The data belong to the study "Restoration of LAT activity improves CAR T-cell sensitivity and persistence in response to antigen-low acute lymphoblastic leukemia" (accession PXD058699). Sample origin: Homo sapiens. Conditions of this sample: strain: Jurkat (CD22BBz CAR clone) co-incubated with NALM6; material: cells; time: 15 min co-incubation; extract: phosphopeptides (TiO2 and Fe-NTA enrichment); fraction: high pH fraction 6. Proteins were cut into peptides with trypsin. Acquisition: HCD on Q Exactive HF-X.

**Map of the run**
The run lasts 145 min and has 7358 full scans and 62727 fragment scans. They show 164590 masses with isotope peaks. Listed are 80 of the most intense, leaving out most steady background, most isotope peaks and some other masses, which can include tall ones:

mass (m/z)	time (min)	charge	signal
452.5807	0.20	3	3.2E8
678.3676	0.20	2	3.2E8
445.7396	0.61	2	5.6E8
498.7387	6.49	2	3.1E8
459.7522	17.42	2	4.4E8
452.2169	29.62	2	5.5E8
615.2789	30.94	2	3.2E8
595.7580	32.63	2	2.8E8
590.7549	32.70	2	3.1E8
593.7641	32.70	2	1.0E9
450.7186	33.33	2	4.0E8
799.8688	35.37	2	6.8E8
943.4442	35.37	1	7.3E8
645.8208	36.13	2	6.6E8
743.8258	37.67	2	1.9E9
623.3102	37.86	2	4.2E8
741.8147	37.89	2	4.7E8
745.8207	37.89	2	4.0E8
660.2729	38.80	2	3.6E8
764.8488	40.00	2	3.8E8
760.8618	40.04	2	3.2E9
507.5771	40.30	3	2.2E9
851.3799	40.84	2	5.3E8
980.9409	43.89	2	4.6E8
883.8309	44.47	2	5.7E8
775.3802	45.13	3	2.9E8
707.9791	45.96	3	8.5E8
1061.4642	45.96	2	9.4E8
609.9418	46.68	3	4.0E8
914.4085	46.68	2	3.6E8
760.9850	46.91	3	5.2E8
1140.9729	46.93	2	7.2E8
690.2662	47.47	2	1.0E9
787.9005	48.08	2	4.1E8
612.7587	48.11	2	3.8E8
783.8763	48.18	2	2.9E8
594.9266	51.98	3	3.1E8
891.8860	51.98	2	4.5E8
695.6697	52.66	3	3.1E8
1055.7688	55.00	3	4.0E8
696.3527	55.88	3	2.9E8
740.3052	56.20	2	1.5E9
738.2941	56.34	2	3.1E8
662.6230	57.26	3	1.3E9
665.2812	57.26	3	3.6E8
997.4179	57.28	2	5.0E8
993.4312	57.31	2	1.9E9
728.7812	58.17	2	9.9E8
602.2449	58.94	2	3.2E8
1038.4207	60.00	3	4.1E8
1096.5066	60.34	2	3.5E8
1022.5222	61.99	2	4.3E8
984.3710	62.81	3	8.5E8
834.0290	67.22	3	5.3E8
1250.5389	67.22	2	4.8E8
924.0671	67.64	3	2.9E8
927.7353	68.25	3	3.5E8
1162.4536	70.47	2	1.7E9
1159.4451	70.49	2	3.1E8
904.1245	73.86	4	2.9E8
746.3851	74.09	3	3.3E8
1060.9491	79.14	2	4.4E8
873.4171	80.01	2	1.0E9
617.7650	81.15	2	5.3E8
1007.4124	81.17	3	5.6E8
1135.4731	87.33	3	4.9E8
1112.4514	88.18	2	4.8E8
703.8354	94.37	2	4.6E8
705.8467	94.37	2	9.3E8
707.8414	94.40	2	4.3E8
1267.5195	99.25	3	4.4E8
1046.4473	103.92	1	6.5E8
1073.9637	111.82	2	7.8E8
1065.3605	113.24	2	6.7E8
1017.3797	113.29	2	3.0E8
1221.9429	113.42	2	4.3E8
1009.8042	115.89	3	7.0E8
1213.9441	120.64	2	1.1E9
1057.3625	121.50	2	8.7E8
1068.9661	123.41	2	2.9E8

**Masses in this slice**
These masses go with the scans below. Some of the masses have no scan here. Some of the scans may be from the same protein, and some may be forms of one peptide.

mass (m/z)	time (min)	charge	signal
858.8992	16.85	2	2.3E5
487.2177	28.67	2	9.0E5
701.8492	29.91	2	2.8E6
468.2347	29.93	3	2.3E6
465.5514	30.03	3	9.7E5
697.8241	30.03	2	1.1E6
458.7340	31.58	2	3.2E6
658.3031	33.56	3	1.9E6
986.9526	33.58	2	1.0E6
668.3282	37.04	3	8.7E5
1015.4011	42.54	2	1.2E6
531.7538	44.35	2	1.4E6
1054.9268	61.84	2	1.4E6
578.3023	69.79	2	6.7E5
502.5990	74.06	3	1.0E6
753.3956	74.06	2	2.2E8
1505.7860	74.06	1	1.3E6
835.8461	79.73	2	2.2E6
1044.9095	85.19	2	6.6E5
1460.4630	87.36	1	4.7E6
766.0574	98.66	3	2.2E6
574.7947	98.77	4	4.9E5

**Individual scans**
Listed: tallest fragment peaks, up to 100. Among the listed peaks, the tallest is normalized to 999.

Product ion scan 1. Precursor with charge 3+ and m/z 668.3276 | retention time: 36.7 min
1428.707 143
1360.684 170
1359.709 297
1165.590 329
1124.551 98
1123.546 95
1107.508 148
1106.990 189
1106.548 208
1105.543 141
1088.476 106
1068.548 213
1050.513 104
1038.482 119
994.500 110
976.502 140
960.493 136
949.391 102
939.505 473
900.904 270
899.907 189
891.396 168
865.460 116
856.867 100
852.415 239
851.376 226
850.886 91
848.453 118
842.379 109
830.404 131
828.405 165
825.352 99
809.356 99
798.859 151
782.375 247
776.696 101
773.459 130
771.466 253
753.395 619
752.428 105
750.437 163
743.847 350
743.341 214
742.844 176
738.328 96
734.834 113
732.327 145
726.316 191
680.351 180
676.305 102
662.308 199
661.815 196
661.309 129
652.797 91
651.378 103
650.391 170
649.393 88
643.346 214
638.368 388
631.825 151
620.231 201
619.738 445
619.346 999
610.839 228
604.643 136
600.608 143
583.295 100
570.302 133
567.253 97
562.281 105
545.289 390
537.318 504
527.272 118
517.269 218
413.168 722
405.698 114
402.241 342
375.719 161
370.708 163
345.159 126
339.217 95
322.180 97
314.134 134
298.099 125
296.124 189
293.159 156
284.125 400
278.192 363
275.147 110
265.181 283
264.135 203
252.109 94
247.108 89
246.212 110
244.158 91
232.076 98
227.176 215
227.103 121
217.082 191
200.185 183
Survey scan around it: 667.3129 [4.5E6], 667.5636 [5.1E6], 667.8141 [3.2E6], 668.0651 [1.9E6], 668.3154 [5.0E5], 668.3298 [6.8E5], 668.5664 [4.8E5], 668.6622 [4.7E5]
Candidate peptides:
1. IAC(+57.02)K(+4.03)S(+79.97)PPPESVDTPTSTK(+4.03): 99%
Protein: Proliferation marker protein Ki-67 (MKI67, P46013)
Fragment assignments:
  339.22 y3
  537.32 y5
  638.37 y6
  753.40 y7
  939.51 y9
  1068.55 y10
  1165.59 y11
  583.30 y11++
  631.83 y12++
  1359.71 y13
  680.35 y13++
  345.16 b3
  1050.51 y10-H2O
  1428.71 y14-H3PO4
  314.13 b5-NH3++
  643.35 b6-H3PO4
  322.18 b6-H3PO4++
  370.71 b7-H3PO4++
  527.27 b10-H3PO4++
  567.25 b10-H2O++

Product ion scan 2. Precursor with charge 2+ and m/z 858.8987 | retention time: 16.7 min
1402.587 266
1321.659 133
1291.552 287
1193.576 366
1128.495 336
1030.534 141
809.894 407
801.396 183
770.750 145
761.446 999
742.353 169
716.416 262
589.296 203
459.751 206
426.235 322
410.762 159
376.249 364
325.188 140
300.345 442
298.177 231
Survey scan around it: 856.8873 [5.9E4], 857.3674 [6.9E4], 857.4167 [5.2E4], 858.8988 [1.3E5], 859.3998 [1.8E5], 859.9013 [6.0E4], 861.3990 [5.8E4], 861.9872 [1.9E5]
Candidate peptides:
1. TPVQYSQQQNS(+79.97)PQK(+4.03): 80%
2. TPVQYS(+79.97)QQQNSPQK(+4.03): 10%
These differ only in where the modification sits.
Protein: Proliferation marker protein Ki-67 (MKI67, P46013)
Fragment assignments for the first candidate:
  376.25 y3
  1128.50 y9
  1291.55 y10
  298.18 b3
  426.24 b4
  589.30 b5
  1193.58 y10-H3PO4
  1402.59 y11-NH3
  325.19 PVQ internal

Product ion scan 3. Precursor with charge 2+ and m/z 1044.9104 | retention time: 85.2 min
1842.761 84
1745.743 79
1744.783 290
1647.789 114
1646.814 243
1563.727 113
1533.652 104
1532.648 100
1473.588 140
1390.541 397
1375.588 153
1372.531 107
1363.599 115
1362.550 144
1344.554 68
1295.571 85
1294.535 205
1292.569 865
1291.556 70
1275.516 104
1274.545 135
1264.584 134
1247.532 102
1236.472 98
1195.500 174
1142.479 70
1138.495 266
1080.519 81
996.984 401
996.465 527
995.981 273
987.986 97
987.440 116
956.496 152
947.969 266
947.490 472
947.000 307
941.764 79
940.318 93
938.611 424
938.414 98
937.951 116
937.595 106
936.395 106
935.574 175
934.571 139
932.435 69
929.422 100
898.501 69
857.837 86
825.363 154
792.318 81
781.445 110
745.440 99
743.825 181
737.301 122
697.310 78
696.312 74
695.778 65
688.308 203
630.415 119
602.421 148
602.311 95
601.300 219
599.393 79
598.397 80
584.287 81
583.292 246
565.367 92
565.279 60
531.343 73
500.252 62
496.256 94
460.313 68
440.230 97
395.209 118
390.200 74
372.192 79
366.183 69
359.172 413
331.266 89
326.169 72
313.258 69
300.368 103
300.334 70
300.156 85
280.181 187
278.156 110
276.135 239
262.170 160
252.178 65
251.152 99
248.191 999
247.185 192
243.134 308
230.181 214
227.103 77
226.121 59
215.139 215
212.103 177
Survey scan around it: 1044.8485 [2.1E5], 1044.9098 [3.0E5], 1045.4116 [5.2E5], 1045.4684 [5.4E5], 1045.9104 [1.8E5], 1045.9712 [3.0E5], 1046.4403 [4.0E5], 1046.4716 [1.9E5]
Candidate peptides:
1. ELFQT(+79.97)PGPSEES(+79.97)MTDEK(+4.03): 95%
Protein: Proliferation marker protein Ki-67 (MKI67, P46013)
Fragment assignments:
  280.18 y2
  395.21 y3
  496.26 y4
  1236.47 y10
  1390.54 y12
  695.78 y12++
  243.13 b2
  390.20 b3
  262.17 y2-H2O
  696.31 y6-H3PO4
  825.36 y7-H3PO4
  1138.50 y10-H3PO4
  1195.50 y11-H3PO4
  1292.57 y12-H3PO4
  1372.53 y12-H2O
  1473.59 y13-H3PO4
  737.30 y13-H3PO4++
  372.19 b3-H2O
  500.25 b4-H2O
  601.30 b5-H3PO4
  215.14 a2

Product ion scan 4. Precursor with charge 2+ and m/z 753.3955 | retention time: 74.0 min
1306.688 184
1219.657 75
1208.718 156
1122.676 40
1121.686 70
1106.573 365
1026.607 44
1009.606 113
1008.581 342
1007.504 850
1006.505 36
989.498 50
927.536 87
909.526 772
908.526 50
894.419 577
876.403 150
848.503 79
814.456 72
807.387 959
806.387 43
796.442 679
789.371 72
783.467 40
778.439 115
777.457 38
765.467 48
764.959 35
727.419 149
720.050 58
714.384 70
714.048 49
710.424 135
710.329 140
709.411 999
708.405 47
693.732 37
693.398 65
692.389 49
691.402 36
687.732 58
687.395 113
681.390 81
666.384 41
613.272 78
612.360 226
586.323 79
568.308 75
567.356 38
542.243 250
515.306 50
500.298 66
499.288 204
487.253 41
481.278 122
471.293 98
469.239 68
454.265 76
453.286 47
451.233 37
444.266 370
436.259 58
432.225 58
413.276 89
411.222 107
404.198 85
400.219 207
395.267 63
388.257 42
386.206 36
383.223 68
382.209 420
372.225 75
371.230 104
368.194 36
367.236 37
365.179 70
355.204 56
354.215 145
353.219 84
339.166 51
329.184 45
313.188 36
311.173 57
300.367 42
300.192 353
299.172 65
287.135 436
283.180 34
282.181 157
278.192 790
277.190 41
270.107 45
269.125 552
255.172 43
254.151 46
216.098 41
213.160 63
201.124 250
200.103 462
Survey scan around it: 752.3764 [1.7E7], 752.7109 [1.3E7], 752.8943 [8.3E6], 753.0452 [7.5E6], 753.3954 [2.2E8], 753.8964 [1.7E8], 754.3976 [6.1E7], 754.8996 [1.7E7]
Candidate peptides:
1. AQSLVISPPAPS(+79.97)PR(+6.02): 99%
Protein: Proliferation marker protein Ki-67 (MKI67, P46013)
Fragment assignments:
  278.19 y2
  542.24 y4
  710.33 y6
  807.39 y7
  404.20 y7++
  894.42 y8
  1007.50 y9
  1106.57 y10
  1219.66 y11
  1306.69 y12
  200.10 b2
  287.14 b3
  400.22 b4
  499.29 b5
  444.27 y4-H3PO4
  515.31 y5-H3PO4
  709.41 y7-H3PO4
  789.37 y7-H2O
  876.40 y8-H2O
  909.53 y9-H3PO4
  989.50 y9-H2O
  1121.69 y11-H3PO4
  1208.72 y12-H3PO4
  269.13 b3-H2O
  270.11 b3-NH3
  382.21 b4-H2O
  481.28 b5-H2O
  681.39 b7-H2O
  372.23 a4
  471.29 a5
  201.12 SL internal
  213.16 LV internal
  216.10 QS internal
  282.18 SLV-H2O internal
  300.19 SLV internal
  311.17 QSL-H2O internal
  329.18 QSL internal
  413.28 SLVI internal

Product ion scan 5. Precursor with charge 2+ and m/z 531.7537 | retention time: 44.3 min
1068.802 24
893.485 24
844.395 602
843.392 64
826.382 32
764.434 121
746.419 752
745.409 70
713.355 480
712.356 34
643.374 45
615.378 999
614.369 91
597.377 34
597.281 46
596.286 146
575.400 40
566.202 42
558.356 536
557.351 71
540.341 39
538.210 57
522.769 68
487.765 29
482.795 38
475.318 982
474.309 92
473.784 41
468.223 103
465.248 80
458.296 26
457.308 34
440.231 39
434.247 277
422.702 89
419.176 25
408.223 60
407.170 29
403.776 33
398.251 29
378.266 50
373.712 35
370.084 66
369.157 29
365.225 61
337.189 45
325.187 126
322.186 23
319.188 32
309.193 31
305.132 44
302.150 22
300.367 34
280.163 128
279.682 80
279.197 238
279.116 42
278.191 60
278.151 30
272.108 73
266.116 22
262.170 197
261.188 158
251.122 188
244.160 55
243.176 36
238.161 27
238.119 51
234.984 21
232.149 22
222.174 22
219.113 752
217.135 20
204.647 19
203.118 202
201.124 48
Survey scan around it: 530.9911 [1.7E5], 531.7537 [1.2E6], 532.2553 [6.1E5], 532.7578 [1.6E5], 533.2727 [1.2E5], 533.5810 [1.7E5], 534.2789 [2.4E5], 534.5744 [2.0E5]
Candidate peptides:
1. AFMGT(+79.97)PVQK(+4.03): 99%
Protein: Proliferation marker protein Ki-67 (MKI67, P46013)
Fragment assignments:
  279.20 y2
  378.27 y3
  475.32 y4
  238.16 y4++
  713.36 y6
  844.40 y7
  422.70 y7++
  219.11 b2
  261.19 y2-H2O
  262.17 y2-NH3
  457.31 y4-H2O
  458.30 y4-NH3
  558.36 y5-H3PO4
  279.68 y5-H3PO4++
  615.38 y6-H3PO4
  746.42 y7-H3PO4
  826.38 y7-H2O
  373.71 y7-H3PO4++
  893.49 y8-H3PO4
  251.12 FM-CO internal
  279.12 FM internal
  325.19 PVQ internal
  370.08 MGT(+79.97) internal

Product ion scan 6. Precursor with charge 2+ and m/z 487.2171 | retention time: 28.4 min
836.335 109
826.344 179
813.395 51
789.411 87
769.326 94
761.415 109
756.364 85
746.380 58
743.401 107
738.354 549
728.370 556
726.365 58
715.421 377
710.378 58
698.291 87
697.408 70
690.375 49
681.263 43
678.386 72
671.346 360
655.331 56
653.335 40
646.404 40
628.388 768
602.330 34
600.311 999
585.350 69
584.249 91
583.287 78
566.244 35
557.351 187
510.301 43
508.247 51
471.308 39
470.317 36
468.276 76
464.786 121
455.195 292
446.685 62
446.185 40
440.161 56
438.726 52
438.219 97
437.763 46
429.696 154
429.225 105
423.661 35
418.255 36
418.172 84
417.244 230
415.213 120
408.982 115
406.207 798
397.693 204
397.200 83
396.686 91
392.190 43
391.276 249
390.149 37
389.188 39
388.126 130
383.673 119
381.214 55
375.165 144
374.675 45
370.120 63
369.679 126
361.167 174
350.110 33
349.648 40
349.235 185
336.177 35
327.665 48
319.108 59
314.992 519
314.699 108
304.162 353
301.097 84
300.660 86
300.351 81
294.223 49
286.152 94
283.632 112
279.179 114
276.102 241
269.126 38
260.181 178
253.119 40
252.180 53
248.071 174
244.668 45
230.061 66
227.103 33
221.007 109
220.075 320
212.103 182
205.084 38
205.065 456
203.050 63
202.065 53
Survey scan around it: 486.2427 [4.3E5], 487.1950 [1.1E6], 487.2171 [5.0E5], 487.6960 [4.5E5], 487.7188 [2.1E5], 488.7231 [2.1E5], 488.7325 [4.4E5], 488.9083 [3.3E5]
Candidate peptides:
1. C(+57.02)SAS(+79.97)PPLR(+6.02): 99%
Protein: Proliferation marker protein Ki-67 (MKI67, P46013)
Fragment assignments:
  294.22 y2
  391.28 y3
  244.67 y4++
  655.33 y5
  726.37 y6
  813.40 y7
  248.07 b2
  319.11 b3
  470.32 y4-H2O
  471.31 y4-NH3
  557.35 y5-H3PO4
  279.18 y5-H3PO4++
  628.39 y6-H3PO4
  314.70 y6-H3PO4++
  715.42 y7-H3PO4
  230.06 b2-H2O
  301.10 b3-H2O
  388.13 b4-H3PO4
  220.08 a2

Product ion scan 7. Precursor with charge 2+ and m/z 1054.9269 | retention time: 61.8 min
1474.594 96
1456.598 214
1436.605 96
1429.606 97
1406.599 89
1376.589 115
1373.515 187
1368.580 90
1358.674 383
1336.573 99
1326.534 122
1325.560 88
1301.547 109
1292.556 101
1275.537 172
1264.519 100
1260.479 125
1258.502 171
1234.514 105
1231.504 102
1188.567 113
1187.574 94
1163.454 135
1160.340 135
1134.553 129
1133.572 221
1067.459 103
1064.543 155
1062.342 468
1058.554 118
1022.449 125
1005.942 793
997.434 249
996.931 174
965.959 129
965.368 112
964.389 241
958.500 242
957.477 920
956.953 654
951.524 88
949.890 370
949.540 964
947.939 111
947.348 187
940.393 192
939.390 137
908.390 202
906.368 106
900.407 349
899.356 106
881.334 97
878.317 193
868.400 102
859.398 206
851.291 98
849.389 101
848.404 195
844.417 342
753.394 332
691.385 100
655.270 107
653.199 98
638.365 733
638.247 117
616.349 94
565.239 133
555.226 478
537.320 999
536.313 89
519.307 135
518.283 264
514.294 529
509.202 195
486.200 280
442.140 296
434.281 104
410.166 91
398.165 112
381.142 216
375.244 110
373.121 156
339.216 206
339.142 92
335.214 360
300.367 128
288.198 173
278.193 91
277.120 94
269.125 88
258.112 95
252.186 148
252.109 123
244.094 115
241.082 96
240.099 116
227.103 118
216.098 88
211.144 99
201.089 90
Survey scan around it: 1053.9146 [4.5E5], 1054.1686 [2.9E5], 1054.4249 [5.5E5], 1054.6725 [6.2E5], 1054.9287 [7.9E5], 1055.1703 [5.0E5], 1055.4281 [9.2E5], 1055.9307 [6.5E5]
Candidate peptides:
1. IPC(+57.02)DS(+79.97)PQS(+79.97)DPVDTPTSTK(+4.03): 99%
Protein: Proliferation marker protein Ki-67 (MKI67, P46013)
Fragment assignments:
  252.19 y2
  339.22 y3
  537.32 y5
  638.37 y6
  753.39 y7
  1064.54 y10
  211.14 b2
  486.20 b4
  653.20 b5
  878.32 b7
  1160.34 b9
  519.31 y5-H2O
  1133.57 y11-H3PO4
  1358.67 y13-H3PO4
  555.23 b5-H3PO4
  1373.52 b12-H3PO4
  1005.94 parent-H3PO4++
  373.12 PC(+57.02)D internal

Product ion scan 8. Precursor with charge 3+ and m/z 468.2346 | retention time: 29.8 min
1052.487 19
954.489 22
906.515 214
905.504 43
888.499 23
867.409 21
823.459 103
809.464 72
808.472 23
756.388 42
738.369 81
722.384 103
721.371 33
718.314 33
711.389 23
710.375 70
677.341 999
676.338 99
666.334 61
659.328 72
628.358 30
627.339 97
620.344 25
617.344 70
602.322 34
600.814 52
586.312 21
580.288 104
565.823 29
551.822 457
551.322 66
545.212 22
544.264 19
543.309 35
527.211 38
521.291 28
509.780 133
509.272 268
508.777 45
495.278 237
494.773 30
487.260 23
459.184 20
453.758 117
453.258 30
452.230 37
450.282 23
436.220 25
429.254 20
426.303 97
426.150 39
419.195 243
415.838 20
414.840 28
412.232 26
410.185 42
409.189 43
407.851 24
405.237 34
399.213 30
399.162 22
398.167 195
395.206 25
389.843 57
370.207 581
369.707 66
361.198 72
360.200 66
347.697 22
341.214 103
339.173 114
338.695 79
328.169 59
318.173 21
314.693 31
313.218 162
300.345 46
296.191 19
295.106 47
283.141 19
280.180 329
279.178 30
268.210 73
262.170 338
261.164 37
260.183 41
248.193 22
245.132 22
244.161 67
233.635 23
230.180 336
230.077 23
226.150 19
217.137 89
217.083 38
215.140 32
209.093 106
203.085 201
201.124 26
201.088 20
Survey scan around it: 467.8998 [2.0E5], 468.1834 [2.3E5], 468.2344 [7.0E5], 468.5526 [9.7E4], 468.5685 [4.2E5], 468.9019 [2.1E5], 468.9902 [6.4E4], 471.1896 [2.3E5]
Candidate peptides:
1. AMLT(+79.97)PK(+4.03)PAGGDEK(+4.03): 99%
Protein: Proliferation marker protein Ki-67 (MKI67, P46013)
Fragment assignments:
  280.18 y2
  395.21 y3
  452.23 y4
  580.29 y6
  677.34 y7
  339.17 y7++
  809.46 y8
  405.24 y8++
  906.52 y9
  453.76 y9++
  544.26 y10++
  600.81 y11++
  666.33 y12++
  203.09 b2
  262.17 y2-H2O
  659.33 y7-H2O
  888.50 y9-H2O
  495.28 y10-H3PO4++
  551.82 y11-H3PO4++
  617.34 y12-H3PO4++
  399.21 b4-H3PO4
  314.69 b6-H3PO4++
  217.14 ML-CO internal
  230.08 GGD internal
  230.18 PK(+4.03) internal
  245.13 ML internal
  283.14 PAGG internal
  295.11 LT(+79.97) internal
  398.17 PAGGD internal
  426.15 MLT(+79.97) internal
  527.21 PAGGDE internal

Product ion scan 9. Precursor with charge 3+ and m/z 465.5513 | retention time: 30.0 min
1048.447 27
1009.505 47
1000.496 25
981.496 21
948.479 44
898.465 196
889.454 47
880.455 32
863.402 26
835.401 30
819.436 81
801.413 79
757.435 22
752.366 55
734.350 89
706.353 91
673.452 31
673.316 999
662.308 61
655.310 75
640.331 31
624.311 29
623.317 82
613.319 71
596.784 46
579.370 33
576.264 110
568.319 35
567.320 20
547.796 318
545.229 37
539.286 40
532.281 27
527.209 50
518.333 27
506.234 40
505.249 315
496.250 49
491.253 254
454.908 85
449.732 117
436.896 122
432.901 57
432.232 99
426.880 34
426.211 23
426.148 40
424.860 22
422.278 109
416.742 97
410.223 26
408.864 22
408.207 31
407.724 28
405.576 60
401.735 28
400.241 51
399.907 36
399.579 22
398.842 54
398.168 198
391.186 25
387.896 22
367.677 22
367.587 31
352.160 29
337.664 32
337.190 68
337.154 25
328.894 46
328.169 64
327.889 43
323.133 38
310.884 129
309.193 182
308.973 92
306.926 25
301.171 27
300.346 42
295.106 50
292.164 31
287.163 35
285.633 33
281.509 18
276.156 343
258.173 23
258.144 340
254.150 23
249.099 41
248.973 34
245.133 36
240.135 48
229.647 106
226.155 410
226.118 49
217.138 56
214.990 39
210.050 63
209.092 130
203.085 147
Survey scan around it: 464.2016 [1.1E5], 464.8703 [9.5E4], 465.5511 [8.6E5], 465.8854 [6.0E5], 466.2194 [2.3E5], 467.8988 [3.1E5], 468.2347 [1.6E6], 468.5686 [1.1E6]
Compared with scan 8, this peptide measures about 8.05 Da lighter. Recurring here: scan 8's b2. Shifted by that mass, divided by the ion's charge: that scan's y8 to 801.41, y9 to 898.47, y9++ to 449.73, y11++ to 596.78, y12++ to 662.31.
Candidate peptides:
1. AMLT(+79.97)PKPAGGDEK: 99%
Protein: Proliferation marker protein Ki-67 (MKI67, P46013)
Fragment assignments:
  276.16 y2
  391.19 y3
  576.26 y6
  673.32 y7
  801.41 y8
  898.47 y9
  449.73 y9++
  596.78 y11++
  662.31 y12++
  203.09 b2
  258.14 y2-H2O
  655.31 y7-H2O
  880.46 y9-H2O
  981.50 y10-H3PO4
  491.25 y10-H3PO4++
  547.80 y11-H3PO4++
  613.32 y12-H3PO4++
  217.14 ML-CO internal
  226.12 PAG internal
  226.16 PK internal
  245.13 ML internal
  295.11 LT(+79.97) internal
  398.17 PAGGD internal
  426.15 MLT(+79.97) internal
  527.21 PAGGDE internal

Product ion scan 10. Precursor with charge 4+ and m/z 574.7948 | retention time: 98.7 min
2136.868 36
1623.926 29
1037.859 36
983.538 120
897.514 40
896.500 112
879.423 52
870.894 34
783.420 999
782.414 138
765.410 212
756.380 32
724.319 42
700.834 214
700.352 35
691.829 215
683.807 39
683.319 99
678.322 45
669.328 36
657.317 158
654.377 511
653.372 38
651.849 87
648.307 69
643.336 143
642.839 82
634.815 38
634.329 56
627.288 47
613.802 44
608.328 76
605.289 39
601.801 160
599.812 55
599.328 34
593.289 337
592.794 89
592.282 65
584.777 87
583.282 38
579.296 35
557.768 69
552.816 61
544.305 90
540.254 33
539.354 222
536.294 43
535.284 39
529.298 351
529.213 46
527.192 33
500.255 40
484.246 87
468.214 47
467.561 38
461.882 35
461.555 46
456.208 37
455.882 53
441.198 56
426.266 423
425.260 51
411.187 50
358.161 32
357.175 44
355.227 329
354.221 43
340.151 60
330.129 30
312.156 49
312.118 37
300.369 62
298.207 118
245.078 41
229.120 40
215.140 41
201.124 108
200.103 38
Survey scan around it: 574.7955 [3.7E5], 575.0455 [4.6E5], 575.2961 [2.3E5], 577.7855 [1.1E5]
Candidate peptides:
1. WPR(+6.02)T(+79.97)PK(+4.03)EEAQSLEDLAGFK(+4.03): 99%
Protein: Proliferation marker protein Ki-67 (MKI67, P46013)
Fragment assignments:
  298.21 y2
  355.23 y3
  426.27 y4
  539.35 y5
  654.38 y6
  783.42 y7
  896.50 y8
  983.54 y9
  724.32 b5
  557.77 b8++
  593.29 b9++
  657.32 b10++
  700.83 b11++
  467.56 b11+++
  879.42 b14++
  765.41 y7-H2O
  529.30 b4-H3PO4
  484.25 b7-H2O++
  544.31 b9-H3PO4++
  584.78 b9-NH3++
  608.33 b10-H3PO4++
  648.31 b10-H2O++
  651.85 b11-H3PO4++
  691.83 b11-H2O++
  870.89 b14-NH3++
  200.10 AQ internal
  201.12 SL internal
  229.12 DL internal
  245.08 ED internal
  312.12 EEA-H2O internal
  330.13 EEA internal
  340.15 LED-H2O internal
  357.18 DLAG internal
  358.16 LED internal
  441.20 PR(+6.02)T(+79.97) internal

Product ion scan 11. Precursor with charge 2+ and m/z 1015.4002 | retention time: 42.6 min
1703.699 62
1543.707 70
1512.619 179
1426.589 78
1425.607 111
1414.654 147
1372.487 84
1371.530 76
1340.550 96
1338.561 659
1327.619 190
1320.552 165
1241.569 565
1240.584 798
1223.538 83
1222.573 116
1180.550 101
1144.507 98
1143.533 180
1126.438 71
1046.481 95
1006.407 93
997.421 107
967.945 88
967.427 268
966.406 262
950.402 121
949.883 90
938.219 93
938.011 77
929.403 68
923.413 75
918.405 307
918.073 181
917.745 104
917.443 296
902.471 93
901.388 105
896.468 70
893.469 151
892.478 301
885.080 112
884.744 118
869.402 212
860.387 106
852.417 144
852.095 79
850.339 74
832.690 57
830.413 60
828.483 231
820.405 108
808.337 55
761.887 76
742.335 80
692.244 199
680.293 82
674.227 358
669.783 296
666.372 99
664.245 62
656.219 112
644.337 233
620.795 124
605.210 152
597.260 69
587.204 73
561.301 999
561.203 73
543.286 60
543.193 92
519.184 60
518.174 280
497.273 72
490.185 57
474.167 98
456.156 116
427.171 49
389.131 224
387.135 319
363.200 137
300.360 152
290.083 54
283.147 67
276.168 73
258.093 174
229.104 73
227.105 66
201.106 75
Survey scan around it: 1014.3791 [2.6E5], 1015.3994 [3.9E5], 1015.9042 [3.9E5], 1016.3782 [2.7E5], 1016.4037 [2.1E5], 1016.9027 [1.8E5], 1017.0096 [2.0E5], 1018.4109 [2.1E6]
Candidate peptides:
1. MPC(+57.02)ESSPPESADT(+79.97)PTSTR: 98%
Protein: Proliferation marker protein Ki-67 (MKI67, P46013)
Fragment assignments:
  276.17 y2
  363.20 y3
  561.30 y5
  1338.56 y12
  669.78 y12++
  1425.61 y13
  1512.62 y14
  949.88 y17++
  229.10 b2
  389.13 b3
  518.17 b4
  605.21 b5
  692.24 b6
  543.29 y5-H2O
  644.34 y6-H3PO4
  830.41 y8-H3PO4
  917.44 y9-H3PO4
  1046.48 y10-H3PO4
  1126.44 y10-H2O
  1143.53 y11-H3PO4
  1240.58 y12-H3PO4
  1320.55 y12-H2O
  620.80 y12-H3PO4++
  1327.62 y13-H3PO4
  1414.65 y14-H3PO4
  1543.71 y15-H3PO4
  1703.70 y16-H3PO4
  587.20 b5-H2O
  674.23 b6-H2O
  1371.53 b13-H3PO4
  201.11 a2
  490.19 a4
  664.25 a6
  966.41 parent-H3PO4++
  1006.41 parent-H2O++
  227.11 PE internal
  258.09 PC(+57.02) internal
  290.08 C(+57.02)E internal
  387.14 PC(+57.02)E internal
  474.17 PC(+57.02)ES internal
  561.20 PC(+57.02)ESS internal

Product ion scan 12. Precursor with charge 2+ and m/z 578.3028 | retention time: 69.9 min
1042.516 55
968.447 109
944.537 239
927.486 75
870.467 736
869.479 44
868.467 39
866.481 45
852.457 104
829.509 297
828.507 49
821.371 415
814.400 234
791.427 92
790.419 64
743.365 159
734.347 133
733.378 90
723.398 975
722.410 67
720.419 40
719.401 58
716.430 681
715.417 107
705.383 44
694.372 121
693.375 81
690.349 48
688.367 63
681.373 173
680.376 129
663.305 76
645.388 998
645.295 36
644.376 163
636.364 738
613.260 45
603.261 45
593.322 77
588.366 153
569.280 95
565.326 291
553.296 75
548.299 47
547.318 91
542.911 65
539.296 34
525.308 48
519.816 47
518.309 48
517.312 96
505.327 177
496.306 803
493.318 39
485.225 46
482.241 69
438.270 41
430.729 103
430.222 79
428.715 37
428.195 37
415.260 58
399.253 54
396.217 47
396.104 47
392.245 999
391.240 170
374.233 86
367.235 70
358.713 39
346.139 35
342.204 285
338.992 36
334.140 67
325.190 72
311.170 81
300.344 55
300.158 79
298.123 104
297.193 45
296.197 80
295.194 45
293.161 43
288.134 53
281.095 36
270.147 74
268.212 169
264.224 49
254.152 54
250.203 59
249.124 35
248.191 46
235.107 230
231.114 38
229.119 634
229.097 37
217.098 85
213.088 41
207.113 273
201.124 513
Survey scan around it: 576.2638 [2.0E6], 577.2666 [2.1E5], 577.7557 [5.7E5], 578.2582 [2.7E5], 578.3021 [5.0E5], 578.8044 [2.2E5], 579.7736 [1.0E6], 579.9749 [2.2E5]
Candidate peptides:
1. LDLAGT(+79.97)LPGSK(+4.03): 99%
Protein: Proliferation marker protein Ki-67 (MKI67, P46013)
Fragment assignments:
  295.19 y3
  392.25 y4
  505.33 y5
  743.37 y7
  814.40 y8
  927.49 y9
  1042.52 y10
  229.12 b2
  342.20 b3
  374.23 y4-H2O
  588.37 y6-H3PO4
  645.39 y7-H3PO4
  716.43 y8-H3PO4
  358.71 y8-H3PO4++
  829.51 y9-H3PO4
  415.26 y9-H3PO4++
  944.54 y10-H3PO4
  553.30 b6-H3PO4
  201.12 a2
  300.16 DLA internal

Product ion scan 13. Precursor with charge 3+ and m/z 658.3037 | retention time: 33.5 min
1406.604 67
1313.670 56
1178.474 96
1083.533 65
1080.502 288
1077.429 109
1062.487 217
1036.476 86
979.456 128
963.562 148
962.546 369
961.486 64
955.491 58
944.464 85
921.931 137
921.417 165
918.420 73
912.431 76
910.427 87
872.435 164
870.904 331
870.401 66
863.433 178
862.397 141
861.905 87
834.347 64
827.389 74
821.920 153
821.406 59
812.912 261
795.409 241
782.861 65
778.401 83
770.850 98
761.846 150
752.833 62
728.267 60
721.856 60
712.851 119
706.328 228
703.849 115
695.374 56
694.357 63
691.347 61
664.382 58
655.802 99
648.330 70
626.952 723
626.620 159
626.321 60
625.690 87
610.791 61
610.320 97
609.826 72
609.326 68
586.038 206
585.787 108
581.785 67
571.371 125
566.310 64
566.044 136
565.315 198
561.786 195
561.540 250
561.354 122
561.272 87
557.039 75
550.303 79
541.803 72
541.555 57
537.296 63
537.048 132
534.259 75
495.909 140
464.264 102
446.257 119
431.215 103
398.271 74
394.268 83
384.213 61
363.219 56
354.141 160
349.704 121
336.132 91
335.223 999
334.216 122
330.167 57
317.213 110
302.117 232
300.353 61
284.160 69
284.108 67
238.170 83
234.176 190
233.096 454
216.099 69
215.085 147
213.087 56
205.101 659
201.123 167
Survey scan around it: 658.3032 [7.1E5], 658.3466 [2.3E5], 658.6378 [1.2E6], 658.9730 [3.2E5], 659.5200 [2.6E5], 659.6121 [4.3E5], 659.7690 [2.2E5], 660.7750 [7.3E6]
Candidate peptides:
1. MTSLETK(+4.03)TS(+79.97)DTETEPSK(+4.03): 95%
Protein: Proliferation marker protein Ki-67 (MKI67, P46013)
Fragment assignments:
  238.17 y2
  335.22 y3
  464.26 y4
  565.32 y5
  694.36 y6
  910.43 y8
  1077.43 y9
  655.80 y11++
  706.33 y12++
  770.85 y13++
  827.39 y14++
  870.90 y15++
  921.42 y16++
  233.10 b2
  795.41 b7
  317.21 y3-H2O
  446.26 y4-H2O
  979.46 y9-H3PO4
  1313.67 y12-H3PO4
  721.86 y13-H3PO4++
  761.85 y13-H2O++
  821.92 y15-H3PO4++
  861.91 y15-H2O++
  862.40 y15-NH3++
  872.44 y16-H3PO4++
  912.43 y16-H2O++
  215.09 b2-H2O
  302.12 b3-H2O
  778.40 b7-NH3
  1080.50 b10-H3PO4
  205.10 a2
  201.12 SL internal
  234.18 TK(+4.03) internal
  330.17 SLE internal
  363.22 ETK(+4.03) internal
  431.22 TSLE internal

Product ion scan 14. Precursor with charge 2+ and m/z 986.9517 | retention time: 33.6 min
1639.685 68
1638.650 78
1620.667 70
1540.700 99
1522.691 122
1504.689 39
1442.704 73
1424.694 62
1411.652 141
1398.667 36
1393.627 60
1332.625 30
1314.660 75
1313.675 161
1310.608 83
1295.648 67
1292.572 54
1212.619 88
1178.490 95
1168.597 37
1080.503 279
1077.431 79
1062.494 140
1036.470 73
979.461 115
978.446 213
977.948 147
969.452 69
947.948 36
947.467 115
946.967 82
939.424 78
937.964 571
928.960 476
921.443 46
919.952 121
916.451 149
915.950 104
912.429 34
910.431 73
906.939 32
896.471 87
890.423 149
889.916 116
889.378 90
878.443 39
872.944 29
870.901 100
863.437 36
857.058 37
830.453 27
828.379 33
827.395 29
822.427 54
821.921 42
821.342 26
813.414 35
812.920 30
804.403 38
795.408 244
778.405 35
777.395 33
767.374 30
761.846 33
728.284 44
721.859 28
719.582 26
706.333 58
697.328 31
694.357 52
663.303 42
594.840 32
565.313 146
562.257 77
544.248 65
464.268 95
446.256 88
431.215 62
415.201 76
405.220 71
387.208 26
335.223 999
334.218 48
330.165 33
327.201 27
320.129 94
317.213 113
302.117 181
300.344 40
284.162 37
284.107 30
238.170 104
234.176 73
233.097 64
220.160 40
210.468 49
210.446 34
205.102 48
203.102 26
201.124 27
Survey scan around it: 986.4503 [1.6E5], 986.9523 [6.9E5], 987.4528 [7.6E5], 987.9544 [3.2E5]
The same neutral mass as scan 13, at another charge and at about the same time. Recurring here: that scan's y4, y5, y6, y8, y9, y12++, y14++ and y15++.
Candidate peptides:
1. MTSLETK(+4.03)TS(+79.97)DTETEPSK(+4.03): 99%
Protein: Proliferation marker protein Ki-67 (MKI67, P46013)
Fragment assignments:
  238.17 y2
  335.22 y3
  464.27 y4
  565.31 y5
  694.36 y6
  910.43 y8
  1077.43 y9
  1310.61 y11
  1411.65 y12
  706.33 y12++
  1540.70 y13
  827.40 y14++
  870.90 y15++
  921.44 y16++
  233.10 b2
  320.13 b3
  562.26 b5
  663.30 b6
  795.41 b7
  896.47 b8
  1178.49 b10
  1638.65 b14
  220.16 y2-H2O
  317.21 y3-H2O
  446.26 y4-H2O
  777.40 y7-H2O
  979.46 y9-H3PO4
  1212.62 y11-H3PO4
  1292.57 y11-H2O
  1313.68 y12-H3PO4
  1393.63 y12-H2O
  697.33 y12-H2O++
  1442.70 y13-H3PO4
  1522.69 y13-H2O
  721.86 y13-H3PO4++
  761.85 y13-H2O++
  821.92 y15-H3PO4++
  912.43 y16-H2O++
  302.12 b3-H2O
  415.20 b4-H2O
  544.25 b5-H2O
  778.41 b7-NH3
  878.44 b8-H2O
  1080.50 b10-H3PO4
  1620.67 b14-H2O
  205.10 a2
  937.96 parent-H3PO4++
  977.95 parent-H2O++
  978.45 parent-NH3++
  201.12 SL internal
  234.18 TK(+4.03) internal
  330.17 SLE internal
  431.22 TSLE internal
  822.43 y15-H3PO4++ isotope

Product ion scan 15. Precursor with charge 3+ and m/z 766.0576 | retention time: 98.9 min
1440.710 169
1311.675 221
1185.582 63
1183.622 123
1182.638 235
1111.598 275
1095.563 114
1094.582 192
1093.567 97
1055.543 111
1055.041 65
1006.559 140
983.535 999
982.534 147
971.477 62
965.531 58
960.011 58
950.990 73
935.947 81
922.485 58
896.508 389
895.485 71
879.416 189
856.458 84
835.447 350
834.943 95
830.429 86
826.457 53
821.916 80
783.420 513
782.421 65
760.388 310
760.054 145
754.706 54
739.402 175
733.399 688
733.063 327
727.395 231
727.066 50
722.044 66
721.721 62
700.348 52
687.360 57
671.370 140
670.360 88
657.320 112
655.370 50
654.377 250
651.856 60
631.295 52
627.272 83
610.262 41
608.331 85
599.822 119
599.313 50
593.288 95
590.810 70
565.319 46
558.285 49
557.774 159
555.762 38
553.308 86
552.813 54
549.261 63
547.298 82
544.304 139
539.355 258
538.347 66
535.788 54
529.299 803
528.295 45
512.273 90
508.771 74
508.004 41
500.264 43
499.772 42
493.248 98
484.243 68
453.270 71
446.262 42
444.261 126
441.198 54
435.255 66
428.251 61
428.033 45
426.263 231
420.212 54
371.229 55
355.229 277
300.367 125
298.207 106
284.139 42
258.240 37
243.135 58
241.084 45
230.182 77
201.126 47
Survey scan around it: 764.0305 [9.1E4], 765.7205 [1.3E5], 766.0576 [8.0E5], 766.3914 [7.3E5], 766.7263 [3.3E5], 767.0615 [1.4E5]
Same neutral mass as scan 10, at another charge and at about the same time. Shared peaks include that scan's y2, y3, y4, y5, y6, y7, y8 and y9.
Candidate peptides:
1. WPR(+6.02)T(+79.97)PK(+4.03)EEAQSLEDLAGFK(+4.03): 99%
Protein: Proliferation marker protein Ki-67 (MKI67, P46013)
Fragment assignments:
  298.21 y2
  355.23 y3
  426.26 y4
  539.36 y5
  654.38 y6
  783.42 y7
  896.51 y8
  983.54 y9
  1111.60 y10
  1182.64 y11
  1311.68 y12
  1440.71 y13
  835.45 y15++
  1055.54 y18++
  284.14 b2
  446.26 b3
  627.27 b4
  856.46 b6
  493.25 b7++
  557.77 b8++
  1185.58 b9
  593.29 b9++
  657.32 b10++
  879.42 b14++
  935.95 b15++
  971.48 b16++
  965.53 y9-H2O
  1093.57 y10-H2O
  1094.58 y10-NH3
  547.30 y10-H2O++
  826.46 y15-H2O++
  1006.56 y18-H3PO4++
  428.25 b3-H2O
  529.30 b4-H3PO4
  420.21 b6-NH3++
  444.26 b7-H3PO4++
  484.24 b7-H2O++
  508.77 b8-H3PO4++
  549.26 b8-NH3++
  544.30 b9-H3PO4++
  608.33 b10-H3PO4++
  651.86 b11-H3PO4++
  830.43 b14-H3PO4++
  922.49 b16-H3PO4++
  950.99 b17-H3PO4++
  733.40 parent-H3PO4+++
  760.05 parent-H2O+++
  760.39 parent-NH3+++
  230.18 PK(+4.03) internal
  243.14 LE internal
  441.20 PR(+6.02)T(+79.97) internal
  687.36 PK(+4.03)EEAQ internal

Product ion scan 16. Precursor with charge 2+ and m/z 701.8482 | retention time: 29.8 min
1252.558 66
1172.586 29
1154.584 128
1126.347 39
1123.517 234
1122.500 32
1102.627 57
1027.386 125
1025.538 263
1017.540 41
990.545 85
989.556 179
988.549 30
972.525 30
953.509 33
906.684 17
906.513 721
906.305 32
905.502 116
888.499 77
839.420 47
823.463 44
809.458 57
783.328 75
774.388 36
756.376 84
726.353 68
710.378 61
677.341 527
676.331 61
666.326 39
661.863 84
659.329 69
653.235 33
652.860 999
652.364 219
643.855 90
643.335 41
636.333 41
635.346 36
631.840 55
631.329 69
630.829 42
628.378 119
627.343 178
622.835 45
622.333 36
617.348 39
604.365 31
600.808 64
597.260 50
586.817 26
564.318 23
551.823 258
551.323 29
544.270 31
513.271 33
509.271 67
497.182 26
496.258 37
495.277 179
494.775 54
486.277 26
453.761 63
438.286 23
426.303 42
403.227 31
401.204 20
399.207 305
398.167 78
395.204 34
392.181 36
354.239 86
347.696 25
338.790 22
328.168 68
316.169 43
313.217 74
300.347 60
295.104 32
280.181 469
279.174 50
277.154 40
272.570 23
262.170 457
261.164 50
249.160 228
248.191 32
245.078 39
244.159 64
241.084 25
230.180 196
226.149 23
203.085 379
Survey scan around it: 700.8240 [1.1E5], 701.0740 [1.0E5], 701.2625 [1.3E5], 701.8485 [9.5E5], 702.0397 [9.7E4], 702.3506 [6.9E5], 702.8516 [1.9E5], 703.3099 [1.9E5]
The same neutral mass as scan 8, at another charge and at about the same time. Recurring here: that scan's y3, y7, y8, y9, y9++, y10++, y11++ and y12++.
Candidate peptides:
1. AMLT(+79.97)PK(+4.03)PAGGDEK(+4.03): 99%
Protein: Proliferation marker protein Ki-67 (MKI67, P46013)
Fragment assignments:
  280.18 y2
  395.20 y3
  677.34 y7
  809.46 y8
  906.51 y9
  453.76 y9++
  544.27 y10++
  600.81 y11++
  666.33 y12++
  203.09 b2
  316.17 b3
  497.18 b4
  726.35 b6
  1123.52 b11
  1252.56 b12
  262.17 y2-H2O
  659.33 y7-H2O
  888.50 y9-H2O
  989.56 y10-H3PO4
  495.28 y10-H3PO4++
  1102.63 y11-H3PO4
  551.82 y11-H3PO4++
  617.35 y12-H3PO4++
  399.21 b4-H3PO4
  496.26 b5-H3PO4
  628.38 b6-H3PO4
  1025.54 b11-H3PO4
  513.27 b11-H3PO4++
  1154.58 b12-H3PO4
  652.86 parent-H3PO4++
  230.18 PK(+4.03) internal
  245.08 DE internal
  295.10 LT(+79.97) internal
  398.17 PAGGD internal

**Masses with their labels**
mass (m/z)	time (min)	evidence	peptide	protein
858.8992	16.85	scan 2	TPVQYSQQQNS(+79.97)PQK(+4.03) (site uncertain)	MKI67
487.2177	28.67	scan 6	C(+57.02)SAS(+79.97)PPLR(+6.02)	MKI67
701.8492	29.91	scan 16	AMLT(+79.97)PK(+4.03)PAGGDEK(+4.03)	MKI67
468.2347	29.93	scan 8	AMLT(+79.97)PK(+4.03)PAGGDEK(+4.03)	MKI67
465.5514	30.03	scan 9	AMLT(+79.97)PKPAGGDEK	MKI67
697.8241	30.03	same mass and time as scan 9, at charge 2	AMLT(+79.97)PKPAGGDEK	MKI67
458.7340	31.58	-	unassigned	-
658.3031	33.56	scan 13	MTSLETK(+4.03)TS(+79.97)DTETEPSK(+4.03)	MKI67
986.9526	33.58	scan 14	MTSLETK(+4.03)TS(+79.97)DTETEPSK(+4.03)	MKI67
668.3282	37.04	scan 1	IAC(+57.02)K(+4.03)S(+79.97)PPPESVDTPTSTK(+4.03)	MKI67
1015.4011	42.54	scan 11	MPC(+57.02)ESSPPESADT(+79.97)PTSTR	MKI67
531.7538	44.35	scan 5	AFMGT(+79.97)PVQK(+4.03)	MKI67
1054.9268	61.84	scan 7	IPC(+57.02)DS(+79.97)PQS(+79.97)DPVDTPTSTK(+4.03)	MKI67
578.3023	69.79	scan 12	LDLAGT(+79.97)LPGSK(+4.03)	MKI67
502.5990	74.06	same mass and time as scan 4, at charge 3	AQSLVISPPAPS(+79.97)PR(+6.02)	MKI67
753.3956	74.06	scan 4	AQSLVISPPAPS(+79.97)PR(+6.02)	MKI67
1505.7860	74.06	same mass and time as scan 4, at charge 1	AQSLVISPPAPS(+79.97)PR(+6.02)	MKI67
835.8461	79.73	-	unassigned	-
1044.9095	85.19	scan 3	ELFQT(+79.97)PGPSEES(+79.97)MTDEK(+4.03)	MKI67
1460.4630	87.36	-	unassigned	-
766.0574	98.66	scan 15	WPR(+6.02)T(+79.97)PK(+4.03)EEAQSLEDLAGFK(+4.03)	MKI67
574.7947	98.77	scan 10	WPR(+6.02)T(+79.97)PK(+4.03)EEAQSLEDLAGFK(+4.03)	MKI67

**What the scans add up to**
- Scans 1, 2, 3, 4, 5, 6, 7, 8, 9, 10, 11, 12, 13, 14, 15 and 16: 12 peptides of Proliferation marker protein Ki-67 (MKI67, P46013). These scans cover residues 347-360, 573-586, 824-831, 851-867, 1088-1123, 1127-1144, 1173-1185, 1189-1208, 1249-1266 and 1371-1388 of its 3256 residues.